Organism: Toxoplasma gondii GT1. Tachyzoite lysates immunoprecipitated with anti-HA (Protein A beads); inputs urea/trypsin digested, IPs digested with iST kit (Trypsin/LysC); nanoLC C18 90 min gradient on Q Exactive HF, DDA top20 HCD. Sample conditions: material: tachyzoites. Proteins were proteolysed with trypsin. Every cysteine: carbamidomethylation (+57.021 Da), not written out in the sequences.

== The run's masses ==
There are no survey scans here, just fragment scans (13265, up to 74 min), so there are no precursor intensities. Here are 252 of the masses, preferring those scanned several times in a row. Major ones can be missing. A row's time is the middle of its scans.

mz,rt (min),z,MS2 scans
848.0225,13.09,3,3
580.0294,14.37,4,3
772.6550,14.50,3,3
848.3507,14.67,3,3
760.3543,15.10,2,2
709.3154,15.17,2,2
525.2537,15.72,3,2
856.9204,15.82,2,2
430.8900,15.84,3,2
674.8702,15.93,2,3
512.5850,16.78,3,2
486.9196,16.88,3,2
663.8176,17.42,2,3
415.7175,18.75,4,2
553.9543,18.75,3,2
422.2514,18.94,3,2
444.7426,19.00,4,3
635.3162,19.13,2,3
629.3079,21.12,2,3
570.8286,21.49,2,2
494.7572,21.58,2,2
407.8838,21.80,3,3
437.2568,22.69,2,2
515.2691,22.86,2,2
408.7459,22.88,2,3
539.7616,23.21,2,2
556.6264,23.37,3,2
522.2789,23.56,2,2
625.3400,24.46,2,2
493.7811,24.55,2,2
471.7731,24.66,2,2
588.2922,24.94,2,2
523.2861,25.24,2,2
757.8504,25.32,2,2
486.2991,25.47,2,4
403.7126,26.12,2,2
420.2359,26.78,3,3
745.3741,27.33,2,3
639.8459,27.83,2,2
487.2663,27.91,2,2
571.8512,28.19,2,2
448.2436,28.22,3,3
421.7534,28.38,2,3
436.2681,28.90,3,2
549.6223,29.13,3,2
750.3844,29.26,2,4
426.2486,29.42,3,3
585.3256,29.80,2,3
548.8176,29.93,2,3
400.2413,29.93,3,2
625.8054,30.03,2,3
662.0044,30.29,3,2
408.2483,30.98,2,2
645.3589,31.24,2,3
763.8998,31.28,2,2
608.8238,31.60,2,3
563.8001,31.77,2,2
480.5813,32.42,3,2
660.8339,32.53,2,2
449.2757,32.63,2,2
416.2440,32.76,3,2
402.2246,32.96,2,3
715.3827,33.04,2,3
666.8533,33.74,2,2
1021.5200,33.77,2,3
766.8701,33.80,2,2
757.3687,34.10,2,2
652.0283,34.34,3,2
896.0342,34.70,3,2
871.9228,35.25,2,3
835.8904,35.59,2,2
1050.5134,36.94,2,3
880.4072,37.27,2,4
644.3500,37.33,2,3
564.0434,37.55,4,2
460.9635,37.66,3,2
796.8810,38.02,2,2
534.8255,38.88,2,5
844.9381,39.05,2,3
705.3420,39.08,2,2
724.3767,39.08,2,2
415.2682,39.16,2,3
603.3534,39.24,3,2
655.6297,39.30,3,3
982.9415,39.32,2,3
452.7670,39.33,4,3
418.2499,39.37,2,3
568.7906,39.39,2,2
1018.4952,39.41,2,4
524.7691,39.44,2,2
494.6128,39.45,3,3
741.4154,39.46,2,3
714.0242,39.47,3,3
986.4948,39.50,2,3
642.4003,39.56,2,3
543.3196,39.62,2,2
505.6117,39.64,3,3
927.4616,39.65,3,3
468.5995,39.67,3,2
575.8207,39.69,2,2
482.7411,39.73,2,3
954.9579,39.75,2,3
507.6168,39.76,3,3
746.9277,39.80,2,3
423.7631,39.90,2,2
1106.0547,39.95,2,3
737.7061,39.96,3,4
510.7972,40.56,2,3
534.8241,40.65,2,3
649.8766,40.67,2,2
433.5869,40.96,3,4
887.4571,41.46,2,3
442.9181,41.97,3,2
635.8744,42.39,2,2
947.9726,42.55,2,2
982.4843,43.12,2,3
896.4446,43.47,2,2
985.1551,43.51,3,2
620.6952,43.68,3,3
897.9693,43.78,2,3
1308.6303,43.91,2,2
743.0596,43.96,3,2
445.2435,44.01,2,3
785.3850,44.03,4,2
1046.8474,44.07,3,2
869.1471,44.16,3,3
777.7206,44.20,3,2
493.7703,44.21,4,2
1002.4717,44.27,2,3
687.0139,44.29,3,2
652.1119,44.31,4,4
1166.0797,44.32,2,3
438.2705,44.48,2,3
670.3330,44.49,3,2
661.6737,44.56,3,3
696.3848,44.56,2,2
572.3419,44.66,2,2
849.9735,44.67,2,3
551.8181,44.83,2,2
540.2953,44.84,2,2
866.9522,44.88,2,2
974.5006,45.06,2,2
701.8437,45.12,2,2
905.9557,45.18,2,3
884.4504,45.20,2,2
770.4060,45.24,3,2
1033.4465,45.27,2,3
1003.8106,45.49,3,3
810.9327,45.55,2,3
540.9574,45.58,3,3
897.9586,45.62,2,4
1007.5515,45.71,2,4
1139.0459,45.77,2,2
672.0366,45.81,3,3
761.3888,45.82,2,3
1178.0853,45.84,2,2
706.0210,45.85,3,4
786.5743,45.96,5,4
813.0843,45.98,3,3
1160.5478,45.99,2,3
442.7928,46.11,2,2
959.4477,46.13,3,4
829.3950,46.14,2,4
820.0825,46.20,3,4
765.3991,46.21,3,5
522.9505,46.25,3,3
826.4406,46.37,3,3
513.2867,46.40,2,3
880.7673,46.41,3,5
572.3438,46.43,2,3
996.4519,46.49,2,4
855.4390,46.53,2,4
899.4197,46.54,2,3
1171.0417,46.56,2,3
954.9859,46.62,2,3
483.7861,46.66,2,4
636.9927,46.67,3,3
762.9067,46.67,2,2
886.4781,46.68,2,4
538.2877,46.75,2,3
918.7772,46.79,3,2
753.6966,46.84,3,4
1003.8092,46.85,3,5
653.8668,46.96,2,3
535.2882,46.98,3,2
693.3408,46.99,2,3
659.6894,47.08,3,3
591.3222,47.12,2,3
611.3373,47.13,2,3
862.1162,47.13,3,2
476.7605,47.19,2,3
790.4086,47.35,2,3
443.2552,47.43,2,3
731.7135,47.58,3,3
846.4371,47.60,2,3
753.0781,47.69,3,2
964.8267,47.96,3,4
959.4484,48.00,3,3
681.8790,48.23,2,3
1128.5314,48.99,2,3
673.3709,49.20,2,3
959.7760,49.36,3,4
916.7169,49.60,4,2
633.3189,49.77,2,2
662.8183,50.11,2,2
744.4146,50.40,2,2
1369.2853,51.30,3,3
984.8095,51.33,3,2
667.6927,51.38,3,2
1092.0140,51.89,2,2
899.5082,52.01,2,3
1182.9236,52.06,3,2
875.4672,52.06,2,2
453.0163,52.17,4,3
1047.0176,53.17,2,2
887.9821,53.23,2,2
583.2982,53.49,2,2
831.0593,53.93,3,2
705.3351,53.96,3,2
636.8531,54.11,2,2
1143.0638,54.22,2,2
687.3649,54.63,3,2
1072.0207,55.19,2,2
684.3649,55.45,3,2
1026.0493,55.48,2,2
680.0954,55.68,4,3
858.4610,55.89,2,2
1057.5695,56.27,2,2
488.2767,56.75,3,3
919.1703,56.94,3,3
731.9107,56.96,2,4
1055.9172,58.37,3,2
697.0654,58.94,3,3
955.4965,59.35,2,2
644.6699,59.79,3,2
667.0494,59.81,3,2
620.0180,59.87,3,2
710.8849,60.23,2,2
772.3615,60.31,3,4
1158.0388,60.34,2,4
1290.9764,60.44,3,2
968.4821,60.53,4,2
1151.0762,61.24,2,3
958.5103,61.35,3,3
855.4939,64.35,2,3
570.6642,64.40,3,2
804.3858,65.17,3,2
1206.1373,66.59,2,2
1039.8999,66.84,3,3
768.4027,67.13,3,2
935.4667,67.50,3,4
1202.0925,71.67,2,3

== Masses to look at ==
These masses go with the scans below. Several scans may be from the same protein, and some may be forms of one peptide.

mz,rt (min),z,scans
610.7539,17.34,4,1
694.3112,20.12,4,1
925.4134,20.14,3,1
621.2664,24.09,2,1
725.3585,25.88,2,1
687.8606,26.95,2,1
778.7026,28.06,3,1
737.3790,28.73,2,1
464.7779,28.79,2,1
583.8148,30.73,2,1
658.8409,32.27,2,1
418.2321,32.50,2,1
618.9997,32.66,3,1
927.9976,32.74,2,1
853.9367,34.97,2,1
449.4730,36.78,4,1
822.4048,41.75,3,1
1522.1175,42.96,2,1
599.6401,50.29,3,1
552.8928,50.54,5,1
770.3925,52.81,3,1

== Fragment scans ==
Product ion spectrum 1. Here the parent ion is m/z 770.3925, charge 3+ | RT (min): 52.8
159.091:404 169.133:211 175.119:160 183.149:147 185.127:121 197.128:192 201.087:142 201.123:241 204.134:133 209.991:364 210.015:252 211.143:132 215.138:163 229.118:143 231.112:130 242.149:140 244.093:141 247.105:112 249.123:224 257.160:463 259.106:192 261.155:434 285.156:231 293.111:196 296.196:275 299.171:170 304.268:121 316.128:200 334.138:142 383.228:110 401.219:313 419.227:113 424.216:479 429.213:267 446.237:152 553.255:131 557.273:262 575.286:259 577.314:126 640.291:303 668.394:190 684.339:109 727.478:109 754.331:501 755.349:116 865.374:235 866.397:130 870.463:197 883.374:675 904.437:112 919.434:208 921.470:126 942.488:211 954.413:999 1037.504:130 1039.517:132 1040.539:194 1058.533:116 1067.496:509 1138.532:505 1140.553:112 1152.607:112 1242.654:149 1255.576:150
Annotation:
204.134 → y_2
261.155 → y_3
424.216 → y_4
553.255 → y_5
640.291 → y_6
754.331 → y_7
883.374 → y_8
954.413 → y_9
1067.496 → y_10
1138.532 → y_11
334.138 → b_3
575.286 → b_5
870.463 → b_8
1058.533 → b_10
1242.654 → b_12
865.374 → y_8-H2O
259.106 → b_2-H2O
316.128 → b_3-H2O
429.213 → b_4-H2O
557.273 → b_5-H2O
1040.539 → b_10-H2O
249.123 → a_2
169.133 → int. PV-CO
185.127 → int. LA
197.128 → int. PV
201.087 → int. AE
215.138 → int. TL
242.149 → int. LQ
244.093 → int. EN
293.111 → int. EY
296.196 → int. PVV
299.171 → int. GLQ
383.228 → int. PVVS
446.237 → int. FGLQ
Leading candidate: EFGLQPVVSTLALAENSEYGGK (high, 99%)

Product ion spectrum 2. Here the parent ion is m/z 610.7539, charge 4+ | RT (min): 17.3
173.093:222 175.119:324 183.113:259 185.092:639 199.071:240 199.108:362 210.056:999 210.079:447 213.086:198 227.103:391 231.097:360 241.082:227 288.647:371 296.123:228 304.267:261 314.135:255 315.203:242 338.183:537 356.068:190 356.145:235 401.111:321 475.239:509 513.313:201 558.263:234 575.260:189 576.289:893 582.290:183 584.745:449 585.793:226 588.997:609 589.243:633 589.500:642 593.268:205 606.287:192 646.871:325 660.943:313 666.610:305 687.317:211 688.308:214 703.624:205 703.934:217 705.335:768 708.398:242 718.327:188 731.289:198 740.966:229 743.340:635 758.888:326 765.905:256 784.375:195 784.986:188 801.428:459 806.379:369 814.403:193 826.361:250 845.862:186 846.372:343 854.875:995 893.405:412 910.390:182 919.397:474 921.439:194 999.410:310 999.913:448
Annotation:
175.119 → y_1
338.183 → y_2
475.239 → y_3
576.289 → y_4
288.647 → y_4^2
705.335 → y_5
806.379 → y_6
893.405 → y_7
718.327 → y_11^2
826.361 → y_13^2
854.875 → y_14^2
919.397 → y_15^2
999.410 → y_16^2
666.610 → y_16^3
784.986 → y_19^3
588.997 → y_19^4
185.092 → b_2
314.135 → b_3
687.317 → y_5-H2O
688.308 → y_5-NH3
845.862 → y_14-H2O^2
846.372 → y_14-NH3^2
910.390 → y_15-H2O^2
296.123 → b_3-H2O
199.108 → int. PE-CO
213.086 → int. TE-H2O
227.103 → int. PE
231.097 → int. TE
356.145 → int. PEE
589.243 → y_19^4 isotope
999.913 → y_16^2 isotope
Leading candidate: SPEECEGSERQEESTETHYR (high, 99%)

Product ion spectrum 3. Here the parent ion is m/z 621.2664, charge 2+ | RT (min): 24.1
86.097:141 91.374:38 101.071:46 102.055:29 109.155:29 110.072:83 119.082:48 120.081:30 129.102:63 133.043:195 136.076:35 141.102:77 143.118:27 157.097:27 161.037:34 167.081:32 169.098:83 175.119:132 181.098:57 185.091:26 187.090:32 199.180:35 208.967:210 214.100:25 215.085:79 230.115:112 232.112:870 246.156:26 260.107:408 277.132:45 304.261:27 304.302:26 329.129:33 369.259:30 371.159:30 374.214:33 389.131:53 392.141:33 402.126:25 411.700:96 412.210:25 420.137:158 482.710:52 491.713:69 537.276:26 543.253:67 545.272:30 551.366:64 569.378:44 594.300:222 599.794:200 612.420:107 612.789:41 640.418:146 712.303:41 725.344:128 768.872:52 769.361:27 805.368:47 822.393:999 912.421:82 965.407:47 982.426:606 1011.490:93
Annotation:
175.119 → y_1
246.156 → y_2
374.214 → y_3
537.276 → y_4
594.300 → y_5
725.344 → y_6
822.393 → y_7
411.700 → y_7^2
982.426 → y_8
491.713 → y_8^2
260.107 → b_2
420.137 → b_3
805.368 → y_7-NH3
402.126 → b_3-H2O
133.043 → a_1
232.112 → a_2
392.141 → a_3
389.131 → int. CPM
101.071 → Imm-Q
136.076 → Imm-Y
Leading candidate: CVCPMGYQAR (high, 99%)

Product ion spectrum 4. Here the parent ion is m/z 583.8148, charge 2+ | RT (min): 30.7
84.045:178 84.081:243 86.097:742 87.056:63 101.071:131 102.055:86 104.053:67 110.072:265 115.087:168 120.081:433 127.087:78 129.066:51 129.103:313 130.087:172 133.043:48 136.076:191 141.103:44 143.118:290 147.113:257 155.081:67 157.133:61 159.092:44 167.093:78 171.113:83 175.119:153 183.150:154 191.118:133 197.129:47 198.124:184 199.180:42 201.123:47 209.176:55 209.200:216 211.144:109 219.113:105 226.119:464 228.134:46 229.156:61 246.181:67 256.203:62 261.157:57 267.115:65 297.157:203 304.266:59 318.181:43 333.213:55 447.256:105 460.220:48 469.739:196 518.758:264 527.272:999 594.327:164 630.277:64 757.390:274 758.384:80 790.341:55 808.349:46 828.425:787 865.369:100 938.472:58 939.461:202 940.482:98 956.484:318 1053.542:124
Annotation:
147.113 → y_1
246.181 → y_2
333.213 → y_3
447.256 → y_4
594.327 → y_5
757.390 → y_6
828.425 → y_7
956.484 → y_8
1053.542 → y_9
527.272 → y_9^2
211.144 → b_2
129.103 → y_1-H2O
130.087 → y_1-NH3
229.156 → y_2-NH3
938.472 → y_8-H2O
939.461 → y_8-NH3
469.739 → y_8-H2O^2
518.758 → y_9-NH3^2
183.150 → a_2
198.124 → int. PQ-CO
226.119 → int. PQ
297.157 → int. PQA
460.220 → int. PQAY
84.045 → Imm-Q-NH3
84.081 → Imm-K-NH3
86.097 → Imm-L/I
87.056 → Imm-N
101.071 → Imm-Q
120.081 → Imm-F
136.076 → Imm-Y
Leading candidate: IPQAYFNSVK (high, 99%)

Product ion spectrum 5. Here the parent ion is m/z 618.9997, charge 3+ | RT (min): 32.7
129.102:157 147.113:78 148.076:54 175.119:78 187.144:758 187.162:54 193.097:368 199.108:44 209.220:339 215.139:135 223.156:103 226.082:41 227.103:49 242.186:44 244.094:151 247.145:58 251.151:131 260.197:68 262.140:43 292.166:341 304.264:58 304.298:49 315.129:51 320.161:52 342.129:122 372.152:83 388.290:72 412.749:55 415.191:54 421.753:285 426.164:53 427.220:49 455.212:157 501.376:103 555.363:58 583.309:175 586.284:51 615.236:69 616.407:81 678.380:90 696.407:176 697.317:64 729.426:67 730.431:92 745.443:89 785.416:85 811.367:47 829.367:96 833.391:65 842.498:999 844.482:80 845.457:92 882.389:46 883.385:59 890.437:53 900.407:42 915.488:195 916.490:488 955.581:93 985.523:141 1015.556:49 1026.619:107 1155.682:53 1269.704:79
Annotation:
147.113 → y_1
260.197 → y_2
388.290 → y_3
501.376 → y_4
616.407 → y_5
745.443 → y_6
842.498 → y_7
421.753 → y_7^2
955.581 → y_8
1026.619 → y_9
1269.704 → y_11
215.139 → b_2
586.284 → b_5
829.367 → b_7
900.407 → b_8
129.102 → y_1-H2O
242.186 → y_2-H2O
412.749 → y_7-H2O^2
882.389 → b_8-H2O
883.385 → b_8-NH3
187.144 → a_2
199.108 → int. PE-CO
227.103 → int. PE
244.094 → int. DQ
315.129 → int. NEA
342.129 → int. PED
372.152 → int. DQQ
455.212 → int. LPED
583.309 → int. PEDLK
Leading candidate: TIDQQNEALPEDLKIK (high, 99%)

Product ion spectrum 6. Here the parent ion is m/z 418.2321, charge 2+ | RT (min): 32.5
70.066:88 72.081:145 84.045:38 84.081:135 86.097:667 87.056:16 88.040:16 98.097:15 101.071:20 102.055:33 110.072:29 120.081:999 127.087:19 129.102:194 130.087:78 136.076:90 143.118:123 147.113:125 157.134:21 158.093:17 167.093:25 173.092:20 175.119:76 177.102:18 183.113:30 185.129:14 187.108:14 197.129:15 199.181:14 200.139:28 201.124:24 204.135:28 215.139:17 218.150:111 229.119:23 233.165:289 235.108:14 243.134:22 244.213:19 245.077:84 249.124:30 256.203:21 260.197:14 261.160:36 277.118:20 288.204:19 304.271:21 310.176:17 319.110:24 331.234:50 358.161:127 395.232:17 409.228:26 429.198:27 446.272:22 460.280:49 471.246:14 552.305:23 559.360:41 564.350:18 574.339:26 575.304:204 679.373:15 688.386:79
Annotation:
147.113 → y_1
218.150 → y_2
331.234 → y_3
460.280 → y_4
575.304 → y_5
688.386 → y_6
261.160 → b_2
129.102 → y_1-H2O
130.087 → y_1-NH3
200.139 → y_2-H2O
201.124 → y_2-NH3
233.165 → a_2
409.228 → prec-H2O^2
157.134 → int. LA-CO
185.129 → int. LA
215.139 → int. EL-CO
229.119 → int. LD
243.134 → int. EL
245.077 → int. DE
358.161 → int. LDE
429.198 → int. DELA
471.246 → int. LDEL
84.045 → Imm-E-H2O
84.081 → Imm-K-NH3
86.097 → Imm-L/I
88.040 → Imm-D
102.055 → Imm-E
120.081 → Imm-F
Leading candidate: FLDELAK (high, 99%)

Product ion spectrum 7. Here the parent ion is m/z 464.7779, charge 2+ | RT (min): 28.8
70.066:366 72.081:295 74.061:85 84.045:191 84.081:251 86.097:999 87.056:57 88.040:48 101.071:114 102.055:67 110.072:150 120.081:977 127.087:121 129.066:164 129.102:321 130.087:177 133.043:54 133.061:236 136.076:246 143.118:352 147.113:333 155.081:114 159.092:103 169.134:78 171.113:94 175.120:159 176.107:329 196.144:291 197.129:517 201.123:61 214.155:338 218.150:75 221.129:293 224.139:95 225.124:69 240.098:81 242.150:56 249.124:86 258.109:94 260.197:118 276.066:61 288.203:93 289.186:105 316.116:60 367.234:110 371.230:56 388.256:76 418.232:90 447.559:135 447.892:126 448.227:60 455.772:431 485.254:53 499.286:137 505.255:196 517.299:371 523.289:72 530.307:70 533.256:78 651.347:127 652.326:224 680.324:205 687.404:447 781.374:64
Annotation:
147.113 → y_1
260.197 → y_2
388.256 → y_3
517.299 → y_4
687.404 → y_6
242.150 → b_2
129.102 → y_1-H2O
130.087 → y_1-NH3
371.230 → y_3-NH3
499.286 → y_4-H2O
224.139 → b_2-H2O
225.124 → b_2-NH3
523.289 → b_5-H2O
651.347 → b_6-H2O
652.326 → b_6-NH3
101.071 → a_1
214.155 → a_2
455.772 → prec-H2O^2
84.045 → Imm-E-H2O
84.081 → Imm-K-NH3
86.097 → Imm-L/I
102.055 → Imm-E
Leading candidate: QIGIEQLK (fairly high, 90%)
Probably mixed in: FTFDEAAK [z=2] - y_2 218.150, b_2 249.124, y_3 289.186, y_4 418.232, y_5 533.256, y_6 680.324, y_7 781.374

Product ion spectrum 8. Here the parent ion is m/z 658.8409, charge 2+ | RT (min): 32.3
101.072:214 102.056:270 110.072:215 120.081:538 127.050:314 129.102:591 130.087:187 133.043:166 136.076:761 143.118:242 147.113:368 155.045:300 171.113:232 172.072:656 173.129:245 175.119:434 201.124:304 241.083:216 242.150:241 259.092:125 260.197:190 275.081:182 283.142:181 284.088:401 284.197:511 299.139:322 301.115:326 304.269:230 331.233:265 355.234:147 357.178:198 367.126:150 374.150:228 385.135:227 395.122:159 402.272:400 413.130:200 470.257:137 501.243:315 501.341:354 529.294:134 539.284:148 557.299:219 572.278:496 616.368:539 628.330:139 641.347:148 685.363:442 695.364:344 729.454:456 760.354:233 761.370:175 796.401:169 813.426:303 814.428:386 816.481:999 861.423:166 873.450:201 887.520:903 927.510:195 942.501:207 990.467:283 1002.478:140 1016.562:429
Annotation:
147.113 → y_1
260.197 → y_2
331.233 → y_3
402.272 → y_4
501.341 → y_5
616.368 → y_6
729.454 → y_7
816.481 → y_8
887.520 → y_9
1016.562 → y_10
172.072 → b_2
301.115 → b_3
129.102 → y_1-H2O
130.087 → y_1-NH3
155.045 → b_2-NH3
284.088 → b_3-NH3
413.130 → b_4-NH3
242.150 → int. VAA
355.234 → int. VAAI
357.178 → int. DVAA
102.056 → Imm-E
Leading candidate: GNEEASLDVAAIK (high, 99%)

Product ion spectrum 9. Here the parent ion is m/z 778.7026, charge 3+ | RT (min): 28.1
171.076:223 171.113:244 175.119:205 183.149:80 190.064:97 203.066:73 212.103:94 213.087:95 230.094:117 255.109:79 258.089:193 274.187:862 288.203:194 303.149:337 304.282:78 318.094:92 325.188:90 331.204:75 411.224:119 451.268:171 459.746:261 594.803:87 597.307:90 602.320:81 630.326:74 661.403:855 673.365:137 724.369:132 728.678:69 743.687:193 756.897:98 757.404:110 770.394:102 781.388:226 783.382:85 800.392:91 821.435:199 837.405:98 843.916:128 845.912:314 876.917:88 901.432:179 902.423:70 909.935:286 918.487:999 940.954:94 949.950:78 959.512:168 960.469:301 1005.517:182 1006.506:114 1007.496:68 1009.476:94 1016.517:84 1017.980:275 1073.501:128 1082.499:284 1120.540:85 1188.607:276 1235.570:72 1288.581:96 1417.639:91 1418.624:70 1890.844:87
Annotation:
175.119 → y_1
274.187 → y_2
800.392 → y_7
630.326 → y_11^2
724.369 → y_13^2
781.388 → y_14^2
845.912 → y_15^2
909.935 → y_16^2
960.469 → y_17^2
1017.980 → y_18^2
1082.499 → y_19^2
171.113 → b_2
837.405 → y_15-NH3^2
901.432 → y_16-NH3^2
1073.501 → y_19-H2O^2
Leading candidate: AVEDTQENSTGVFRPENADVR (high, 99%)

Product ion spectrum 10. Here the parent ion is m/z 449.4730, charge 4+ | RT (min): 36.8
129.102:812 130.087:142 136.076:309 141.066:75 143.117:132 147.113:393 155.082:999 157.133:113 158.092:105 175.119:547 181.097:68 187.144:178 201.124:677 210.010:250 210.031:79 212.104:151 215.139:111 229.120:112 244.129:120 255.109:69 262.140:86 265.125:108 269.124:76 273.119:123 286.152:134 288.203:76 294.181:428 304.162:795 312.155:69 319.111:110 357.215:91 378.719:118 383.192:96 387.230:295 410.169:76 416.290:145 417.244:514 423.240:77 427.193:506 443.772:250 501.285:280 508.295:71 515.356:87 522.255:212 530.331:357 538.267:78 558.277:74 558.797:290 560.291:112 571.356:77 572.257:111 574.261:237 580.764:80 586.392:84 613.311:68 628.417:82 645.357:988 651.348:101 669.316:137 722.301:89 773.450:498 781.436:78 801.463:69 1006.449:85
Annotation: -
Leading candidate: unknown

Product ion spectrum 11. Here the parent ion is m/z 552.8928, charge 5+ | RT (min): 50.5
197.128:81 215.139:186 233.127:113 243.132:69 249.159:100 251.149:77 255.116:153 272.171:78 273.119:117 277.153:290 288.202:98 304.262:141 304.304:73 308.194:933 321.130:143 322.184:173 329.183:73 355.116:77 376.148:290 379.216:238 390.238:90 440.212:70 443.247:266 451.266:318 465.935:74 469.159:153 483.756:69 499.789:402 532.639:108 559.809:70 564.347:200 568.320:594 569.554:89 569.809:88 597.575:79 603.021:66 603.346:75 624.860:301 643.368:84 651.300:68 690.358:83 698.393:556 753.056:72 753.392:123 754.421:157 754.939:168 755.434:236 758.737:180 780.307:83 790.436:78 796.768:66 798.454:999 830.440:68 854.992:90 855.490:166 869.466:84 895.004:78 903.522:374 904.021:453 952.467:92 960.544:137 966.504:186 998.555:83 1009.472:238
Annotation:
272.171 → y_2
643.368 → y_6
322.184 → y_6^2
443.247 → y_8^2
998.555 → y_9
499.789 → y_9^2
568.320 → y_10^2
379.216 → y_10^3
624.860 → y_11^2
698.393 → y_12^2
465.935 → y_12^3
754.939 → y_13^2
798.454 → y_14^2
532.639 → y_14^3
854.992 → y_15^2
903.522 → y_16^2
960.544 → y_17^2
758.737 → y_20^3
273.119 → b_3
830.440 → b_23^3
559.809 → y_10-NH3^2
895.004 → y_16-NH3^2
197.128 → int. TI-H2O
215.139 → int. TI
243.132 → int. LE
251.149 → int. LH
329.183 → int. NTI
355.116 → int. CGH
469.159 → int. CGHN
755.434 → y_13^2 isotope
855.490 → y_15^2 isotope
904.021 → y_16^2 isotope
Leading candidate: TGNTICGHNPISIFLHLLEASGRPR (high, 99%)

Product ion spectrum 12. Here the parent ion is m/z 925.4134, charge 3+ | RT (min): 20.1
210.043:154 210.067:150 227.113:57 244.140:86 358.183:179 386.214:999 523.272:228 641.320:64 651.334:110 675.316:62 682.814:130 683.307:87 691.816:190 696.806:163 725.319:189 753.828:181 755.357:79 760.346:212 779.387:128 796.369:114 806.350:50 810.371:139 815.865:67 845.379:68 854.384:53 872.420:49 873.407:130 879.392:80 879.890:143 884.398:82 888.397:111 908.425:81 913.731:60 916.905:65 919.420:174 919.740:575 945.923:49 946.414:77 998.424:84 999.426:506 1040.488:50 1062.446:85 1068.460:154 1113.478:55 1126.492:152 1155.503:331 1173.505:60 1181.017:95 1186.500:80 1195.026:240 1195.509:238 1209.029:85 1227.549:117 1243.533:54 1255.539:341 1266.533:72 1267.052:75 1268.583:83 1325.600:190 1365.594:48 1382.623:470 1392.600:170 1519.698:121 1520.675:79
Annotation:
386.214 → y_4
523.272 → y_5
651.334 → y_6
779.387 → y_7
908.425 → y_8
1068.460 → y_9
1155.503 → y_10
1268.583 → y_11
1325.600 → y_12
1382.623 → y_13
691.816 → y_13^2
1519.698 → y_14
760.346 → y_14^2
888.397 → y_16^2
945.923 → y_17^2
1209.029 → y_21^2
806.350 → y_21^3
244.140 → b_2
358.183 → b_3
641.320 → b_5
755.357 → b_6
884.398 → b_7
999.426 → b_8
1255.539 → b_10
1392.600 → b_11
696.806 → b_11^2
725.319 → b_12^2
753.828 → b_13^2
810.371 → b_14^2
998.424 → b_17^2
1062.446 → b_18^2
1126.492 → b_19^2
1195.026 → b_20^2
1243.533 → b_21^2
1365.594 → y_13-NH3
682.814 → y_13-H2O^2
683.307 → y_13-NH3^2
815.865 → y_15-NH3^2
879.392 → y_16-H2O^2
879.890 → y_16-NH3^2
227.113 → b_2-NH3
845.379 → b_15-NH3^2
1186.500 → b_20-NH3^2
1227.549 → a_10
919.420 → prec-H2O^3
919.740 → prec-NH3^3
Leading candidate: SRNPWNEDQQHGGLSCEQQHPGGR (high, 99%)

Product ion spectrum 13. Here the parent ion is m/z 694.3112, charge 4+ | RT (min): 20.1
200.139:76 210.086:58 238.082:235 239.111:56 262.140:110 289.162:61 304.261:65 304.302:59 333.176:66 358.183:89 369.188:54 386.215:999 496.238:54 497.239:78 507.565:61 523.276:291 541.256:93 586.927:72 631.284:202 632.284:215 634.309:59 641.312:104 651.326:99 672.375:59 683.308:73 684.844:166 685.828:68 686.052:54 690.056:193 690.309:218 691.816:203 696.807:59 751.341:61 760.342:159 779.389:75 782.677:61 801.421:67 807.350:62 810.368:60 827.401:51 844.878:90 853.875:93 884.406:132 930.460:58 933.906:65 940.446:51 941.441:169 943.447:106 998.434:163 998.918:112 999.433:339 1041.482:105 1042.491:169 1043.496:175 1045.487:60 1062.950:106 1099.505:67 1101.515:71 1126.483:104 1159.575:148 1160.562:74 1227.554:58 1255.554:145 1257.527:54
Same neutral mass as scan 12, at another charge and at about the same time. The peaks in common include scan 12's b_17^2, b_19^2, y_4, y_5, y_6, y_7, y_13^2 and y_14^2.
Annotation:
289.162 → y_3
386.215 → y_4
523.276 → y_5
262.140 → y_5^2
651.326 → y_6
779.389 → y_7
691.816 → y_13^2
760.342 → y_14^2
358.183 → b_3
641.312 → b_5
884.406 → b_7
999.433 → b_8
1255.554 → b_10
696.807 → b_11^2
810.368 → b_14^2
853.875 → b_15^2
933.906 → b_16^2
998.434 → b_17^2
1126.483 → b_19^2
369.188 → y_4-NH3
634.309 → y_6-NH3
683.308 → y_13-NH3^2
751.341 → y_14-H2O^2
1257.527 → y_22-NH3^2
844.878 → b_15-H2O^2
1227.554 → a_10
690.056 → prec-NH3^4
690.309 → prec-NH3^4 isotope
Leading candidate: SRNPWNEDQQHGGLSCEQQHPGGR (high, 99%)

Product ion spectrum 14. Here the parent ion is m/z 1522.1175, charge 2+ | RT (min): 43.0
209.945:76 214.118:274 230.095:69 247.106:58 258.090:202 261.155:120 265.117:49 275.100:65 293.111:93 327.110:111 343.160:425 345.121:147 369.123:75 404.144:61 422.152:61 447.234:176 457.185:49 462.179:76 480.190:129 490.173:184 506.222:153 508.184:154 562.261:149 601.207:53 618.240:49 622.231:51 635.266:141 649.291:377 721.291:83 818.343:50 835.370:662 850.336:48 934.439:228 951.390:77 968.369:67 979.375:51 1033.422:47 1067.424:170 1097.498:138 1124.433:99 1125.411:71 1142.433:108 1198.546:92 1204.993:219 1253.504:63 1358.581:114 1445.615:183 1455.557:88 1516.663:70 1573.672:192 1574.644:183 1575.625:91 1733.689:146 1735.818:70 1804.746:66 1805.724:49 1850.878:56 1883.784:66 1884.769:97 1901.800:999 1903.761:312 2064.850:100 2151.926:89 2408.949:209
Annotation:
261.155 → y_2
447.234 → y_3
562.261 → y_4
649.291 → y_5
835.370 → y_6
934.439 → y_7
1097.498 → y_8
1198.546 → y_9
1358.581 → y_10
1445.615 → y_11
1516.663 → y_12
1573.672 → y_13
1733.689 → y_14
1804.746 → y_15
1901.800 → y_16
951.390 → y_16^2
2064.850 → y_17
2408.949 → y_20
1204.993 → y_20^2
214.118 → b_2
343.160 → b_3
506.222 → b_4
635.266 → b_5
979.375 → b_8
1142.433 → b_9
818.343 → y_6-NH3
1883.784 → y_16-H2O
1884.769 → y_16-NH3
1067.424 → y_18-H2O^2
618.240 → b_5-NH3
1124.433 → b_9-H2O
1125.411 → b_9-NH3
230.095 → int. PC-CO
247.106 → int. TY-H2O
258.090 → int. PC
265.117 → int. TY
275.100 → int. EY-H2O
293.111 → int. EY
327.110 → int. PCS-H2O
345.121 → int. PCS
404.144 → int. EYE-H2O
422.152 → int. EYE
457.185 → int. PACGA
508.184 → int. PCSY
Leading candidate: NVEYEPCSYPACGASCTYVWSDWNK (high, 99%)

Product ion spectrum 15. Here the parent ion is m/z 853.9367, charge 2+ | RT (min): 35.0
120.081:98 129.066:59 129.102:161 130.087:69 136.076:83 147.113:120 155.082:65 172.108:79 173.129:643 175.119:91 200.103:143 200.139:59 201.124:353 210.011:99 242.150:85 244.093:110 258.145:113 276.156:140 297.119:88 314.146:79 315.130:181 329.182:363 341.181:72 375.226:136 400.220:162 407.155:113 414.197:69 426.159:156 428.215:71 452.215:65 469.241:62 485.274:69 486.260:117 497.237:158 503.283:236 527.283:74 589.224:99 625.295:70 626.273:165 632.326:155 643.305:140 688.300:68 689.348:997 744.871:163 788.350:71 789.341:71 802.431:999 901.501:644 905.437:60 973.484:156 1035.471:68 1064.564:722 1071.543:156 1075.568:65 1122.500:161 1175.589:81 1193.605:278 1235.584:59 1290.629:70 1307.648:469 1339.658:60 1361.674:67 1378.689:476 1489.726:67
Annotation:
147.113 → y_1
276.156 → y_2
375.226 → y_3
503.283 → y_4
632.326 → y_5
689.348 → y_6
802.431 → y_7
901.501 → y_8
1064.564 → y_9
1193.605 → y_10
1307.648 → y_11
1378.689 → y_12
201.124 → b_2
329.182 → b_3
400.220 → b_4
643.305 → b_6
905.437 → b_8
129.102 → y_1-H2O
130.087 → y_1-NH3
258.145 → y_2-H2O
485.274 → y_4-H2O
486.260 → y_4-NH3
1175.589 → y_10-H2O
1290.629 → y_11-NH3
1489.726 → y_13-NH3
744.871 → y_13-H2O^2
497.237 → b_5-NH3
625.295 → b_6-H2O
626.273 → b_6-NH3
789.341 → b_7-NH3
173.129 → a_2
172.108 → int. QA-CO
200.103 → int. QA
242.150 → int. LQ
244.093 → int. NE
297.119 → int. ANE-H2O
314.146 → int. QAN
315.130 → int. ANE
407.155 → int. NEY
414.197 → int. GEQV
428.215 → int. LGEQ
136.076 → Imm-Y
Leading candidate: SLQANEYVLGEQVEK (high, 99%)

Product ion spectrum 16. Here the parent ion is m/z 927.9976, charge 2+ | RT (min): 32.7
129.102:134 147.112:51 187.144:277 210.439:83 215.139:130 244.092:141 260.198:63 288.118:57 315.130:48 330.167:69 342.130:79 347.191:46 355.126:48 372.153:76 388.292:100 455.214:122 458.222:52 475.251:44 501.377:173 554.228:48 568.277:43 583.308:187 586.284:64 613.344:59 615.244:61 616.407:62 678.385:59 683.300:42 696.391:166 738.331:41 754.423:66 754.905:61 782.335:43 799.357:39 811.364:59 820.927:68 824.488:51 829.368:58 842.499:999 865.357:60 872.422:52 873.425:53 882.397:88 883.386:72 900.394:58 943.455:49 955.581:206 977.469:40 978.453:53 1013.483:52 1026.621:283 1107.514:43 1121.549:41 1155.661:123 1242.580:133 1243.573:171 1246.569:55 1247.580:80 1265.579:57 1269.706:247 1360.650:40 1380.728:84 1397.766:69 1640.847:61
The same neutral mass as scan 5, in a different charge state and at about the same time. Recurring here: scan 5's y_2, y_3, y_4, y_5, y_7, y_8, y_9 and y_11.
Annotation:
147.112 → y_1
260.198 → y_2
388.292 → y_3
501.377 → y_4
616.407 → y_5
842.499 → y_7
955.581 → y_8
1026.621 → y_9
1155.661 → y_10
1269.706 → y_11
1397.766 → y_12
1640.847 → y_14
820.927 → y_14^2
215.139 → b_2
330.167 → b_3
458.222 → b_4
586.284 → b_5
829.368 → b_7
1013.483 → b_9
129.102 → y_1-H2O
824.488 → y_7-H2O
1380.728 → y_12-NH3
754.905 → y_13-NH3^2
568.277 → b_5-H2O
683.300 → b_6-NH3
811.364 → b_7-H2O
882.397 → b_8-H2O
883.386 → b_8-NH3
187.144 → a_2
244.092 → int. DQ
315.130 → int. NEA
342.130 → int. PED
372.153 → int. DQQ
455.214 → int. LPED
583.308 → int. PEDLK
696.391 → int. PEDLKI
Leading candidate: TIDQQNEALPEDLKIK (high, 99%)

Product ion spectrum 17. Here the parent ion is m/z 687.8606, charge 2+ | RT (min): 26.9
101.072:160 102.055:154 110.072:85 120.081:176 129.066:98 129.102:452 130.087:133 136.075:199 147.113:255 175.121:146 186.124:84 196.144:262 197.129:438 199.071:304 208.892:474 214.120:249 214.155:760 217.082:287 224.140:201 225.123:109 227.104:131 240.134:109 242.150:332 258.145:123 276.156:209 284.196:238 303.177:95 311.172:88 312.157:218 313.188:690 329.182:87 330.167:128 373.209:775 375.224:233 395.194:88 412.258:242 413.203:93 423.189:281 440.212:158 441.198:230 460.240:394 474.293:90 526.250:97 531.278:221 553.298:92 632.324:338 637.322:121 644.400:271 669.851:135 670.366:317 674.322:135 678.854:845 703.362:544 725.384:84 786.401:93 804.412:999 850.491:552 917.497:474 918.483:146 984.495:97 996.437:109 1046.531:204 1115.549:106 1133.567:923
Annotation:
147.113 → y_1
276.156 → y_2
373.209 → y_3
460.240 → y_4
531.278 → y_5
632.324 → y_6
703.362 → y_7
804.412 → y_8
917.497 → y_9
1046.531 → y_10
1133.567 → y_11
242.150 → b_2
329.182 → b_3
129.102 → y_1-H2O
130.087 → y_1-NH3
258.145 → y_2-H2O
786.401 → y_8-H2O
1115.549 → y_11-H2O
224.140 → b_2-H2O
225.123 → b_2-NH3
311.172 → b_3-H2O
312.157 → b_3-NH3
440.212 → b_4-H2O
441.198 → b_4-NH3
553.298 → b_5-H2O
725.384 → b_7-H2O
984.495 → b_10-H2O
101.072 → a_1
214.155 → a_2
678.854 → prec-H2O^2
199.071 → int. SE-H2O
217.082 → int. SE
227.104 → int. PE
330.167 → int. LSE
102.055 → Imm-E
Leading candidate: QLSELTATASPEK (high, 99%)

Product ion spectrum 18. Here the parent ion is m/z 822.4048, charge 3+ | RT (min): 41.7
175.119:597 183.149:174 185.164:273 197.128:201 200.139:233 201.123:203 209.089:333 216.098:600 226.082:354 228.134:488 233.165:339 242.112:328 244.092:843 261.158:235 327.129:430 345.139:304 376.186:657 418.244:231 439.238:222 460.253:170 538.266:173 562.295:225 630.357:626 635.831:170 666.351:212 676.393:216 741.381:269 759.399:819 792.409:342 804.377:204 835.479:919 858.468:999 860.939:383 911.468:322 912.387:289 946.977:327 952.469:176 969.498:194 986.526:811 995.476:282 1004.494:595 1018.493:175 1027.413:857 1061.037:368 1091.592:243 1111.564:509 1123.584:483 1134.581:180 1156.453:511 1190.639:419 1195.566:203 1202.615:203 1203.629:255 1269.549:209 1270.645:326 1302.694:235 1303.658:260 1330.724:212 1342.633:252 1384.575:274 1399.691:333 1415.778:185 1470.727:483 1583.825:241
Annotation:
175.119 → y_1
460.253 → y_4
630.357 → y_6
759.399 → y_7
858.468 → y_8
986.526 → y_9
1123.584 → y_10
562.295 → y_10^2
1270.645 → y_11
635.831 → y_11^2
1399.691 → y_12
1470.727 → y_13
1583.825 → y_14
792.409 → y_14^2
860.939 → y_15^2
911.468 → y_16^2
946.977 → y_17^2
1004.494 → y_18^2
1061.037 → y_19^2
1111.564 → y_20^2
244.092 → b_2
345.139 → b_3
995.476 → b_9
1195.566 → b_11
1342.633 → b_12
804.377 → b_14^2
741.381 → y_7-H2O
969.498 → y_9-NH3
226.082 → b_2-H2O
327.129 → b_3-H2O
216.098 → a_2
200.139 → int. QV-CO
228.134 → int. QV
Leading candidate: NETLDATHLAEFHQVEGLVADR (high, 99%)

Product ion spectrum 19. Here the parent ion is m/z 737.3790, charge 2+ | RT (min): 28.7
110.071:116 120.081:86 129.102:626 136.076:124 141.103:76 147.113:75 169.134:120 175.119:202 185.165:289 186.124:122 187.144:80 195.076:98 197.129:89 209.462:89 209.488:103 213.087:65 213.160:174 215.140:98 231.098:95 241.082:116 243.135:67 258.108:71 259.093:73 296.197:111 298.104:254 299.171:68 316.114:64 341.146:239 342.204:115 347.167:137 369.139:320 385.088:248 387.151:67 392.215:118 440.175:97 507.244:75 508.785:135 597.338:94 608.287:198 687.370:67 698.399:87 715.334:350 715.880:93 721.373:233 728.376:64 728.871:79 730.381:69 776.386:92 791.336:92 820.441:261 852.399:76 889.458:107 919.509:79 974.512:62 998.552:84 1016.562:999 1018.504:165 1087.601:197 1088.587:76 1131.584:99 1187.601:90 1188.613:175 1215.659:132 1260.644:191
Annotation:
147.113 → y_1
392.215 → y_4
507.244 → y_5
608.287 → y_6
721.373 → y_7
820.441 → y_8
919.509 → y_9
1016.562 → y_10
508.785 → y_10^2
1087.601 → y_11
1215.659 → y_13
259.093 → b_2
316.114 → b_3
387.151 → b_4
129.102 → y_1-H2O
998.552 → y_10-H2O
241.082 → b_2-H2O
298.104 → b_3-H2O
369.139 → b_4-H2O
440.175 → b_5-H2O
231.098 → a_2
728.376 → prec-H2O^2
169.134 → int. PV-CO
187.144 → int. LT-CO
197.129 → int. PV
215.140 → int. LT
258.108 → int. EGA
296.197 → int. PVV
728.871 → prec-H2O^2 isotope
Leading candidate: EEGAAPVVLTDGTSK (high, 99%)
Probably mixed in: VIELELNEEEKK [z=2] - b_2 213.160, b_3 342.204, y_7 889.458, y_8 1018.504, y_9 1131.584

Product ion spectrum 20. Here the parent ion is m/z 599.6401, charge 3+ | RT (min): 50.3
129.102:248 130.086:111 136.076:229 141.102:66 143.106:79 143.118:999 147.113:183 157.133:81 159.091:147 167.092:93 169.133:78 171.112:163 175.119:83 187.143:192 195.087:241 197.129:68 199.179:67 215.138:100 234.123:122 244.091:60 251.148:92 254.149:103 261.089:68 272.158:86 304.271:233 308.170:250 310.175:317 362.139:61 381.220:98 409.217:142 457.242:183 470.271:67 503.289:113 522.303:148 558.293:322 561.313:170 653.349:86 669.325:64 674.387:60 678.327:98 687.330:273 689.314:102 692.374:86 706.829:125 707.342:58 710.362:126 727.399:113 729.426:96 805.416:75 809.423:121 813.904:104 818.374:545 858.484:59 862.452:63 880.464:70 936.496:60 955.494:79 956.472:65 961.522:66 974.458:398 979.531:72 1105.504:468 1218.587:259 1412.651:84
Annotation:
147.113 → y_1
310.175 → y_2
457.242 → y_3
558.293 → y_4
687.330 → y_5
818.374 → y_6
974.458 → y_8
1105.504 → y_9
1218.587 → y_10
678.327 → y_11^2
1412.651 → y_12
706.829 → y_12^2
813.904 → y_14^2
171.112 → b_2
272.158 → b_3
880.464 → b_9
979.531 → b_10
129.102 → y_1-H2O
130.086 → y_1-NH3
669.325 → y_5-H2O
254.149 → b_3-H2O
561.313 → b_6-H2O
674.387 → b_7-H2O
862.452 → b_9-H2O
961.522 → b_10-H2O
143.118 → a_2
167.092 → int. GH-CO
187.143 → int. LT-CO
195.087 → int. GH
197.129 → int. LT-H2O
215.138 → int. LT
251.148 → int. HL
261.089 → int. ME
308.170 → int. IGH
362.139 → int. MET
409.217 → int. TIGH
136.076 → Imm-Y
Leading candidate: GLTIGHLMGVMETFYK (high, 99%)

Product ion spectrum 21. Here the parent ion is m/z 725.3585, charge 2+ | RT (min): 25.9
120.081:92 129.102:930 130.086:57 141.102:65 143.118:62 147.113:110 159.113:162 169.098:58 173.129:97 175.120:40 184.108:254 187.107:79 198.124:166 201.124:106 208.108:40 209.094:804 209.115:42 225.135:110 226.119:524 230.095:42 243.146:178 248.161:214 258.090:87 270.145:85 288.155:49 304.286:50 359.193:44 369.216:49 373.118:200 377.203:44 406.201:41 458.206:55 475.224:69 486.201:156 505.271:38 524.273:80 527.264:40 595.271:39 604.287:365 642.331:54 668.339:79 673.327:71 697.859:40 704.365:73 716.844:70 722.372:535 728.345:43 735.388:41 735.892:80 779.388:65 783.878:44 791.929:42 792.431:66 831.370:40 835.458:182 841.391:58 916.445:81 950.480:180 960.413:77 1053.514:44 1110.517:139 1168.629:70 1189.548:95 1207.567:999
Annotation:
147.113 → y_1
248.161 → y_2
377.203 → y_3
524.273 → y_4
722.372 → y_6
835.458 → y_7
950.480 → y_8
1110.517 → y_9
1207.567 → y_10
604.287 → y_10^2
668.339 → y_11^2
243.146 → b_2
728.345 → b_6
129.102 → y_1-H2O
130.086 → y_1-NH3
359.193 → y_3-H2O
704.365 → y_6-H2O
1189.548 → y_10-H2O
225.135 → b_2-H2O
226.119 → b_2-NH3
716.844 → prec-NH3^2
230.095 → int. PC-CO
258.090 → int. PC
373.118 → int. PCD
475.224 → int. PTFE
486.201 → int. PCDL
120.081 → Imm-F
Leading candidate: NKPCDLPTFETK (high, 99%)

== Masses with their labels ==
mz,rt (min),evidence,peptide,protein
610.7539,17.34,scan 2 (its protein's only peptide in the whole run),SPEECEGSERQEESTETHYR,ZPR1 zinc finger domain-containing protein (S7V1X7) (rests on one peptide)
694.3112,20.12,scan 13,SRNPWNEDQQHGGLSCEQQHPGGR,Microneme protein MIC2 (A0A125YK19)
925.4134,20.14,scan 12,SRNPWNEDQQHGGLSCEQQHPGGR,Microneme protein MIC2 (A0A125YK19)
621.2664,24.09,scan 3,CVCPMGYQAR,Microneme protein MIC2 (A0A125YK19)
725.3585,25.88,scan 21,NKPCDLPTFETK,Microneme protein MIC2 (A0A125YK19)
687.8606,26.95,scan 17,QLSELTATASPEK,phenylalanine--tRNA ligase (A0A125YPN5)
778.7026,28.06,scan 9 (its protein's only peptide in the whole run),AVEDTQENSTGVFRPENADVR,Uncharacterized protein (S7V2V9) (rests on one peptide)
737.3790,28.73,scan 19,EEGAAPVVLTDGTSK,FACT complex subunit (S7ULL0)
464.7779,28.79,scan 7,QIGIEQLK,phenylalanine--tRNA ligase (A0A125YPN5)
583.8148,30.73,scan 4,IPQAYFNSVK,phenylalanine--tRNA ligase (A0A125YPN5)
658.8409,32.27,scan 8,GNEEASLDVAAIK,phenylalanine--tRNA ligase (A0A125YPN5)
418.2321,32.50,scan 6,FLDELAK,Microtubule-binding protein (S7V0P7)
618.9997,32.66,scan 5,TIDQQNEALPEDLKIK,Microneme protein MIC2 (A0A125YK19)
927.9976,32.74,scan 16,TIDQQNEALPEDLKIK,Microneme protein MIC2 (A0A125YK19)
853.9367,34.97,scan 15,SLQANEYVLGEQVEK,phenylalanine--tRNA ligase (A0A125YPN5)
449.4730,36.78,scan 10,unassigned,-
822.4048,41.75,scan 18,NETLDATHLAEFHQVEGLVADR,phenylalanine--tRNA ligase (A0A125YPN5)
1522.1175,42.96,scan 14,NVEYEPCSYPACGASCTYVWSDWNK,Microneme protein MIC2 (A0A125YK19)
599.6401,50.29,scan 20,GLTIGHLMGVMETFYK,phenylalanine--tRNA ligase (A0A125YPN5)
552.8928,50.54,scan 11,TGNTICGHNPISIFLHLLEASGRPR,Memo family protein (A0A125YPK7)
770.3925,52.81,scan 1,EFGLQPVVSTLALAENSEYGGK,phenylalanine--tRNA ligase (A0A125YPN5)

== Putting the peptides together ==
- Scans 1, 4, 7, 8, 15, 17, 18 and 20: 8 peptides of phenylalanine--tRNA ligase (TGGT1_234505, A0A125YPN5). These scans cover residues 20-41, 54-68, 98-110, 174-186, 322-331 and 397-442 of its 525 residues.
- Scans 3, 5, 12, 13, 14, 16 and 21: 5 peptides of Microneme protein MIC2 (TGGT1_201780, A0A125YK19). These scans cover residues 494-517, 569-619 and 629-640 of its 769 residues.